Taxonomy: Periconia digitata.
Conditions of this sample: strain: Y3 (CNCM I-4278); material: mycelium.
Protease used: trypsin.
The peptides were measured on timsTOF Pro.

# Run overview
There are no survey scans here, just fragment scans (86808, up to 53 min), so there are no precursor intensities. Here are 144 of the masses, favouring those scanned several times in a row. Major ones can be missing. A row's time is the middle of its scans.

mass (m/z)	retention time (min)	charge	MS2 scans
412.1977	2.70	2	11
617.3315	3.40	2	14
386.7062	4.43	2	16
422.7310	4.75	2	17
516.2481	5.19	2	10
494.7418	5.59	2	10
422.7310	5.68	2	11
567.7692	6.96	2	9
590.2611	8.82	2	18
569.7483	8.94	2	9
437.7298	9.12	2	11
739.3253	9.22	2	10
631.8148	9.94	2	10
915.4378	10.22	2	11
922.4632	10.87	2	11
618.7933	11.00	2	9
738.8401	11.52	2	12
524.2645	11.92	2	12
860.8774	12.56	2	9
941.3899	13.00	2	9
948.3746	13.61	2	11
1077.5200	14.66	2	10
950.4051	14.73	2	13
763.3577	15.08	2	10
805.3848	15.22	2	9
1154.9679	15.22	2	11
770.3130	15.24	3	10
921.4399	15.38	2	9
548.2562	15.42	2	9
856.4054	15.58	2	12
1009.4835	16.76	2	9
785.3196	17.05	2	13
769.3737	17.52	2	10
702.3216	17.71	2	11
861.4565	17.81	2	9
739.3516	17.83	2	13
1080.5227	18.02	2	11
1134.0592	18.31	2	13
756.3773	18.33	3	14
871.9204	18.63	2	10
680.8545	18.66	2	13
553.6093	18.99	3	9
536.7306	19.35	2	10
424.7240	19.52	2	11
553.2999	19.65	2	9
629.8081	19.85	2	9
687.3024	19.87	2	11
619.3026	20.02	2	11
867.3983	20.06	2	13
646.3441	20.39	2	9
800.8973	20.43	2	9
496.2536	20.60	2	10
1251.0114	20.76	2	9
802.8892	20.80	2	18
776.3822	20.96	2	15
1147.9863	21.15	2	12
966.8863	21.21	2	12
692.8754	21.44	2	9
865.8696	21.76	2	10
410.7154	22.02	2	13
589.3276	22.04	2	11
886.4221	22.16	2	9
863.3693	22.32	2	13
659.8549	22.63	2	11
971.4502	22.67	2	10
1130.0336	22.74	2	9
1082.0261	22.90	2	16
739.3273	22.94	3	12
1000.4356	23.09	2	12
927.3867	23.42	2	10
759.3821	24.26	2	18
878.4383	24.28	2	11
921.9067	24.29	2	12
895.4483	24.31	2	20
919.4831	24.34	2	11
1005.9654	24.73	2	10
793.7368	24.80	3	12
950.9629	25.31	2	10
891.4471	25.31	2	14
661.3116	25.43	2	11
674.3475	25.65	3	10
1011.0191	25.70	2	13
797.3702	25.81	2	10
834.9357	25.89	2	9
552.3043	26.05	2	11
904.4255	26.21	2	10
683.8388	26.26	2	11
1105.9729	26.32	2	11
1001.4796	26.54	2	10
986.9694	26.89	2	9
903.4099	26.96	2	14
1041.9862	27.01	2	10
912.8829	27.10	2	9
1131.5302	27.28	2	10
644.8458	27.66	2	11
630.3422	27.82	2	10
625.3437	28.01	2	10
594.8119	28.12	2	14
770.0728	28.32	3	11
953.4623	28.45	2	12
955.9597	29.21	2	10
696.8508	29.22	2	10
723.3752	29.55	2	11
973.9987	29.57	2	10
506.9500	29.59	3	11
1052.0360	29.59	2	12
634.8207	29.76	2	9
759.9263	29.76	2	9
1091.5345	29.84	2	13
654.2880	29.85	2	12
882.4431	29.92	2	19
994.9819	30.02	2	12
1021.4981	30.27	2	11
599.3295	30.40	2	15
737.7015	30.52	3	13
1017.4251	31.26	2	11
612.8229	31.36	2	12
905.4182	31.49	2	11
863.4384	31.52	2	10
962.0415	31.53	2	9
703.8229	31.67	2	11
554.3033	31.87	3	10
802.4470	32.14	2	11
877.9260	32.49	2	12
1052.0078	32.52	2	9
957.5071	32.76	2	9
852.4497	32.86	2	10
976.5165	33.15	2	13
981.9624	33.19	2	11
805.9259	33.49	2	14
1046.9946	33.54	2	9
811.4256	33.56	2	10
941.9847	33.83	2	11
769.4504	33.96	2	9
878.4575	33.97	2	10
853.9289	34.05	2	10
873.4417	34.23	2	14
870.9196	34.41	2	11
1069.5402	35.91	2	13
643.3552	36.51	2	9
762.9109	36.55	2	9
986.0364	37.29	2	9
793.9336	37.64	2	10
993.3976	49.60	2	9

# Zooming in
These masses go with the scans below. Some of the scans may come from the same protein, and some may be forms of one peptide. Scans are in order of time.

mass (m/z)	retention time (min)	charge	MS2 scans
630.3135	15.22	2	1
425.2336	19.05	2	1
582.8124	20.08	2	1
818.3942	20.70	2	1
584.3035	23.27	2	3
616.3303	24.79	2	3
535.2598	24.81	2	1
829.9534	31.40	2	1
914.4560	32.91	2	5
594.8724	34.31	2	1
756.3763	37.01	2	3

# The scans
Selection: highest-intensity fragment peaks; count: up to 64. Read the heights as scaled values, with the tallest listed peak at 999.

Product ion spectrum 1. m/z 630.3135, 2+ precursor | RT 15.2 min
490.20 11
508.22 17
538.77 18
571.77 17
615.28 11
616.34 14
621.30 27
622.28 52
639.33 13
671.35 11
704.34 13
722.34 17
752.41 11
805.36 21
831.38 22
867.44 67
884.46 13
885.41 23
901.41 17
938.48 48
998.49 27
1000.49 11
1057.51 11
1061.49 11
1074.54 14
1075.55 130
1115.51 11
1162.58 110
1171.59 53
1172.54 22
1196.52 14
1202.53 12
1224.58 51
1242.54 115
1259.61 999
Putative peptide: PSHADLTYLDK
Est. probability: 0.99
From: Chorismate synthase (PDIGIT_LOCUS11487, A0A9W4XNF6)
Marked peaks: {"b5-H2O": 490.20, "b5": 508.22, "b6": 621.30, "y5": 639.33, "b7-H2O": 704.34, "b7": 722.34, "y6": 752.41, "y7": 867.44, "b8": 885.41, "y8": 938.48, "b9": 998.49, "y9-H2O": 1057.51, "y9": 1075.55, "y10": 1162.58, "p": 1259.61}

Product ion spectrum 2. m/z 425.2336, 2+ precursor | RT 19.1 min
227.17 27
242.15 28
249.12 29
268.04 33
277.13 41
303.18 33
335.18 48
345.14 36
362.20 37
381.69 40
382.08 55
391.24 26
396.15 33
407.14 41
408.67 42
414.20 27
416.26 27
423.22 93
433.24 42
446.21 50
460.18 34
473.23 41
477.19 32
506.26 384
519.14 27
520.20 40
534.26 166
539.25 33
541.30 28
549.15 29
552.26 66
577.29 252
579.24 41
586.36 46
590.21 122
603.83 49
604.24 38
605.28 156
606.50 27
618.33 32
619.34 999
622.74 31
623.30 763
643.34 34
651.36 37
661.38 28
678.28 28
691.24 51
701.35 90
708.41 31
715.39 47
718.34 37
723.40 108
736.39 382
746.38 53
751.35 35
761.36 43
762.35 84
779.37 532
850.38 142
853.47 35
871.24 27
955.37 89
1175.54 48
Putative peptide: ILAEFEK
Est. probability: 0.45
Competing matches: LLAEFEK, probability 0.10; something unlisted, probability 0.45
I/L variants: identical fragment masses.
From: NmrA-like domain-containing protein (PDIGIT_LOCUS11902, A0A9W4ULC6), if the peptide is right
Marked peaks (top candidate): {"b2": 227.17, "y3": 423.22, "int(AEFE)": 477.19, "y4-H2O": 534.26, "y4": 552.26, "y5-H2O": 605.28, "y5": 623.30, "y6": 736.39}

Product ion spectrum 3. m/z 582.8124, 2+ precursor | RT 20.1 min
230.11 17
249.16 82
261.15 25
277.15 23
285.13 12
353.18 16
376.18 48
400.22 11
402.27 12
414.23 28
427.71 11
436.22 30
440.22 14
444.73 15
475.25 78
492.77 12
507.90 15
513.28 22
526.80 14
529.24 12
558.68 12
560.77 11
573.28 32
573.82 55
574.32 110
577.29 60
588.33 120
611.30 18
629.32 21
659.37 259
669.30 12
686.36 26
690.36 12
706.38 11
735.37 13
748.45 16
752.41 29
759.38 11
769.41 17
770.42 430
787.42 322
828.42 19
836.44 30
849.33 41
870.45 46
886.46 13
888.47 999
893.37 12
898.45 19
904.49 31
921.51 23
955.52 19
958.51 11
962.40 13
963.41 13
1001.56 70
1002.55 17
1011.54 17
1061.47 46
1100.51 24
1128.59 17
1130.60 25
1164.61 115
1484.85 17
Putative peptide: YITQALVDNK
Est. probability: 0.99
From: NmrA-like domain-containing protein (PDIGIT_LOCUS11902, A0A9W4ULC6)
Marked peaks: {"a2": 249.16, "y2": 261.15, "b2": 277.15, "y3": 376.18, "int(ITQA)": 414.23, "y8-NH3^2": 436.22, "y8^2": 444.73, "y4": 475.25, "y9-NH3^2": 492.77, "p-H2O^2": 573.82, "b5": 577.29, "y5": 588.33, "y6": 659.37, "b6": 690.36, "y7-H2O": 769.41, "y7-NH3": 770.42, "y7": 787.42, "y8-H2O": 870.45, "b8-H2O": 886.46, "y8": 888.47, "b8": 904.49, "y9": 1001.56, "p": 1164.61}

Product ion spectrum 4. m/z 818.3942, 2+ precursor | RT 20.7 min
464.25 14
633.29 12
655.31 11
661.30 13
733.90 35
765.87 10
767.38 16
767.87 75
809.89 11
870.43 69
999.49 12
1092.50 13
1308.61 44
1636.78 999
Putative peptide: unassigned

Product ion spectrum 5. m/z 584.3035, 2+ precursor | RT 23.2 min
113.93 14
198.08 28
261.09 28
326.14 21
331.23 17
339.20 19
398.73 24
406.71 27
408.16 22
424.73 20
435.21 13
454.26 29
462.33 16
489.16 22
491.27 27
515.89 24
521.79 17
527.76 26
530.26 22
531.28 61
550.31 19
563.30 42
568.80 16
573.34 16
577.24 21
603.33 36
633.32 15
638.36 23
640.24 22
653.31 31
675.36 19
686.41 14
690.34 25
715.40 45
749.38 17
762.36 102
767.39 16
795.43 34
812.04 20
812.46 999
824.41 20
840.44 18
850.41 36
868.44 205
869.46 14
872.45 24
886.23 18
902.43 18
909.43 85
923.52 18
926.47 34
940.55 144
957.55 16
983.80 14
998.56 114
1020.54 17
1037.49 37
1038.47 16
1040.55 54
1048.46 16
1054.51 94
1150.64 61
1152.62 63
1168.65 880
Putative peptide: IWTEGGTLYK
Est. probability: 0.55
Competing matches: something unlisted, probability 0.45
From: NmrA-like domain-containing protein (PDIGIT_LOCUS11902, A0A9W4ULC6), if the peptide is right
Marked peaks: {"y9^2": 527.76, "b4": 530.26, "y6": 638.36, "y7-H2O": 749.38, "y7": 767.39, "b8-H2O": 840.44, "y8-H2O": 850.41, "y8": 868.44, "y9-NH3": 1037.49, "y9": 1054.51}

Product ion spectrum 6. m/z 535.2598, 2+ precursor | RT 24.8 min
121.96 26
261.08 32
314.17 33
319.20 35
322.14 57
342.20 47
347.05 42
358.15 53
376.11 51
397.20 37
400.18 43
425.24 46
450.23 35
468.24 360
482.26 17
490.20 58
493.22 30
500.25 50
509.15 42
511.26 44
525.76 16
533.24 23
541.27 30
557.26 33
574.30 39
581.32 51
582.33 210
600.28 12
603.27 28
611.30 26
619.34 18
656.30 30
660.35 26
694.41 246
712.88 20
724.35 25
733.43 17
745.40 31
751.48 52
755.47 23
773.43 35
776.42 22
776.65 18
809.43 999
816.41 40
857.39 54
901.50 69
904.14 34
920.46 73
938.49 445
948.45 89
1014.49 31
Putative peptide: MEDLIASYK
Est. probability: 0.99
From: Chorismate synthase (PDIGIT_LOCUS11487, A0A9W4XNF6)
Marked peaks: {"b2": 261.08, "int(DLI)": 342.20, "int(EDL)": 358.15, "b3": 376.11, "y3": 397.20, "y4-H2O": 450.23, "y4": 468.24, "y5": 581.32, "y6": 694.41, "y7": 809.43, "y8-H2O": 920.46, "y8": 938.49}

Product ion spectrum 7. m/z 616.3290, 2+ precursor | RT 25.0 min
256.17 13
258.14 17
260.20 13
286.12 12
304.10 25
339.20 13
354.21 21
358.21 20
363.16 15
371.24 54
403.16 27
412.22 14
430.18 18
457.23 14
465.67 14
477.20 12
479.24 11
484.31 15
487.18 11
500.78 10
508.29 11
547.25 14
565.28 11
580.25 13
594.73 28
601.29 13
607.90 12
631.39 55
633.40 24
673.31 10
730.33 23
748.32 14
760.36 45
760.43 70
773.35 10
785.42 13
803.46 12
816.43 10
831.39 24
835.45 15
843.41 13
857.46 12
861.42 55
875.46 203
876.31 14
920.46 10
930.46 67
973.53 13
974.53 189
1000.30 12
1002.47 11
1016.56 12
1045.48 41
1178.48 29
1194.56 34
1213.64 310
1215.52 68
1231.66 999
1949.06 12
Putative peptide: EKVDEFLPVR
Est. probability: 0.99
From: Chorismate synthase (PDIGIT_LOCUS11487, A0A9W4XNF6)
Marked peaks: {"b2": 258.14, "b3-H2O": 339.20, "y3-NH3": 354.21, "y3": 371.24, "b5": 601.29, "y5": 631.39, "b6-H2O": 730.33, "y6": 760.43, "b7-H2O": 843.41, "y7-H2O": 857.46, "b7": 861.42, "y7": 875.46, "y8": 974.53, "p": 1231.66}

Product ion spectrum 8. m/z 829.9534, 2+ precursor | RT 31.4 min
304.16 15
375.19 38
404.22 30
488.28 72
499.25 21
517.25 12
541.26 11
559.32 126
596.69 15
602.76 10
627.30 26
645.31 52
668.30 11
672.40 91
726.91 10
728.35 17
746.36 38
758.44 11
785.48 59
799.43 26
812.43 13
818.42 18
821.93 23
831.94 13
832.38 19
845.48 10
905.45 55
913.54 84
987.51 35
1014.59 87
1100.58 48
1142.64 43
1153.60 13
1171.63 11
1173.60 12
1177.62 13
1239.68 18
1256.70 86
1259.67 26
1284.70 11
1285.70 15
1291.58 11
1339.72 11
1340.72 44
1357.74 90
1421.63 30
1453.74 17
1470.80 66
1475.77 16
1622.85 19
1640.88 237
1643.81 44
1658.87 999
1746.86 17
Putative peptide: STITNQTQLLALAER
Est. probability: 0.99
From: NmrA-like domain-containing protein (PDIGIT_LOCUS11902, A0A9W4ULC6)
Marked peaks: {"y2": 304.16, "y3": 375.19, "y4": 488.28, "b5-H2O": 499.25, "b5": 517.25, "y5": 559.32, "b6-H2O": 627.30, "b6": 645.31, "y6": 672.40, "y13-H2O^2": 726.91, "b7-H2O": 728.35, "b7": 746.36, "y7": 785.48, "y8": 913.54, "b9": 987.51, "y9": 1014.59, "b10": 1100.58, "y10": 1142.64, "b11-H2O": 1153.60, "b11": 1171.63, "y11": 1256.70, "b12": 1284.70, "b12 iso1": 1285.70, "y12-H2O": 1339.72, "y12-NH3": 1340.72, "y12": 1357.74, "y13": 1470.80}

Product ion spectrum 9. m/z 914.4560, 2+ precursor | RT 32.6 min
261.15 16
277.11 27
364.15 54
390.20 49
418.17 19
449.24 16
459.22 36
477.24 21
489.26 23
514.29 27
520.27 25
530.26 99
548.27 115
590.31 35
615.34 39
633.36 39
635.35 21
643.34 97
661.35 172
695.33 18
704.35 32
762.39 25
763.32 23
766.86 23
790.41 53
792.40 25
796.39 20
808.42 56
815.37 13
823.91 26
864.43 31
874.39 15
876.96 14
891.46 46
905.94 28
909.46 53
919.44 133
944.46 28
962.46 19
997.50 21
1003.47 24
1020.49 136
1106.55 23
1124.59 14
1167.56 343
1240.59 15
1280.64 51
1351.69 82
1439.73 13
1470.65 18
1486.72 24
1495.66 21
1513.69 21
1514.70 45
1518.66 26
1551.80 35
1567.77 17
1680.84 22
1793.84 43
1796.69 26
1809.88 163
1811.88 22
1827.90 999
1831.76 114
Putative peptide: FESIAIFTSQNTVENK
Est. probability: 0.99
From: NmrA-like domain-containing protein (PDIGIT_LOCUS11902, A0A9W4ULC6)
Marked peaks: {"y2": 261.15, "b2": 277.11, "b3": 364.15, "y3": 390.20, "a4": 449.24, "b4-H2O": 459.22, "b4": 477.24, "y4": 489.26, "b5-H2O": 530.26, "b5": 548.27, "y5": 590.31, "a6": 633.36, "b6-H2O": 643.34, "b6": 661.35, "y6": 704.35, "b7-H2O": 790.41, "b7": 808.42, "y7-NH3": 815.37, "b8-H2O": 891.46, "p-NH3^2": 905.94, "b8": 909.46, "y8": 919.44, "y9-NH3": 1003.47, "y9": 1020.49, "b10-H2O": 1106.55, "y10": 1167.56, "y11": 1280.64, "y12": 1351.69, "y14": 1551.80, "b14": 1567.77, "y15": 1680.84, "p": 1827.90}

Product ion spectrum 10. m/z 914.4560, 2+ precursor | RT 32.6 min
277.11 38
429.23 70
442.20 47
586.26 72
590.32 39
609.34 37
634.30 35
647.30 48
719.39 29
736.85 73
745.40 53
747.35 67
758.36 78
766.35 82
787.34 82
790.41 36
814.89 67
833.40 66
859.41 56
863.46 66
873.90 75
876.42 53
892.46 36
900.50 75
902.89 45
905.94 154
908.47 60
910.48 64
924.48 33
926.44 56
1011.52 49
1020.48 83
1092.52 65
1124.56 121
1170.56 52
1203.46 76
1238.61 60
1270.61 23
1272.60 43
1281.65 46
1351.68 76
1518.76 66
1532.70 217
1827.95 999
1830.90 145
Same precursor as scan 9 and at about the same time. The peaks in common include that scan's b2, y5, y9 and y12.
Putative peptide: FESIAIFTSQNTVENK
Est. probability: 0.90
From: NmrA-like domain-containing protein (PDIGIT_LOCUS11902, A0A9W4ULC6)
Marked peaks: {"b2": 277.11, "y5": 590.32, "b7-H2O": 790.41, "p-NH3^2": 905.94, "y9": 1020.48, "b10": 1124.56, "b11": 1238.61, "y12": 1351.68}

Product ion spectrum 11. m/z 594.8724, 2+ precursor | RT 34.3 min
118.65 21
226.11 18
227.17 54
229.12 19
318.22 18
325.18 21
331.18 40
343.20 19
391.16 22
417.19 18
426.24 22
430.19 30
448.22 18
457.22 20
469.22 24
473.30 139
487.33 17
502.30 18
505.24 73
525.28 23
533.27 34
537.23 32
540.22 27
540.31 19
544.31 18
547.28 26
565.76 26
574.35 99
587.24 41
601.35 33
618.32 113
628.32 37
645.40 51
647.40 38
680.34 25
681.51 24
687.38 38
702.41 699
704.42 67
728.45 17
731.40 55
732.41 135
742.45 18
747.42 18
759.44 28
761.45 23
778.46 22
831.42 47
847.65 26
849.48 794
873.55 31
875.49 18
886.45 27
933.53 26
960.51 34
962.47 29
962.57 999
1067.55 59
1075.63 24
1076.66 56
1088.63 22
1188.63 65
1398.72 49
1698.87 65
Putative peptide: IIIFGATGVIGK
Est. probability: 0.99
From: NmrA-like domain-containing protein (PDIGIT_LOCUS11902, A0A9W4ULC6)
Marked peaks: {"b2": 227.17, "y8-NH3^2": 343.20, "y5": 473.30, "b4": 487.33, "y6": 574.35, "y7": 645.40, "y8": 702.41, "y9": 849.48, "y10": 962.57, "y11": 1075.63}

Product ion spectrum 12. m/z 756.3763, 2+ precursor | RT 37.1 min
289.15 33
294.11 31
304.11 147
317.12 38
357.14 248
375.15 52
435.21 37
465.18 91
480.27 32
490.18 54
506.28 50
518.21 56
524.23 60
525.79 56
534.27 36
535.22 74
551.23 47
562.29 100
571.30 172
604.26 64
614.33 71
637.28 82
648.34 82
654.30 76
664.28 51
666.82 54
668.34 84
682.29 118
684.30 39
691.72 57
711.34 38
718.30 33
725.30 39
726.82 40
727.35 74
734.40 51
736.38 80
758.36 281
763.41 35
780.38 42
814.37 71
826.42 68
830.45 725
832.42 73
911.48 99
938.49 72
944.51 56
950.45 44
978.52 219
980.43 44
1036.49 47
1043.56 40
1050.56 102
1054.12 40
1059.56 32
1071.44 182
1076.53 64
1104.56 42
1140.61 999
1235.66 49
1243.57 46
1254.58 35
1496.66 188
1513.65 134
Putative peptide: no reliable match

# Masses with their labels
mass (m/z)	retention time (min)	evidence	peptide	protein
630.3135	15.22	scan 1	PSHADLTYLDK	Chorismate synthase (A0A9W4XNF6)
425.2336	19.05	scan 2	ILAEFEK (only a guess)	NmrA-like domain-containing protein (A0A9W4ULC6), if the peptide is right
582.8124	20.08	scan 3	YITQALVDNK	NmrA-like domain-containing protein (A0A9W4ULC6)
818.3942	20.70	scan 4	not assigned	-
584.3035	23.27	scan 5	IWTEGGTLYK (uncertain)	NmrA-like domain-containing protein (A0A9W4ULC6), if the peptide is right
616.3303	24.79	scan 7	EKVDEFLPVR	Chorismate synthase (A0A9W4XNF6)
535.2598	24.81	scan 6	MEDLIASYK	Chorismate synthase (A0A9W4XNF6)
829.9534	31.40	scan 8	STITNQTQLLALAER	NmrA-like domain-containing protein (A0A9W4ULC6)
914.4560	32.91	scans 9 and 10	FESIAIFTSQNTVENK	NmrA-like domain-containing protein (A0A9W4ULC6)
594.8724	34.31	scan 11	IIIFGATGVIGK	NmrA-like domain-containing protein (A0A9W4ULC6)
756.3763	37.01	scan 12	not assigned	-

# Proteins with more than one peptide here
- Scans 1, 6 and 7: 3 peptides of Chorismate synthase (PDIGIT_LOCUS11487, A0A9W4XNF6). These scans cover residues 138-148, 225-234 and 244-252 of its 448 residues.
- Scans 3, 8, 9, 10 and 11: 4 peptides of NmrA-like domain-containing protein (PDIGIT_LOCUS11902, A0A9W4ULC6). These scans cover residues 11-32, 35-50 and 92-106 of its 322 residues. Scans 2 and 5 may belong here too.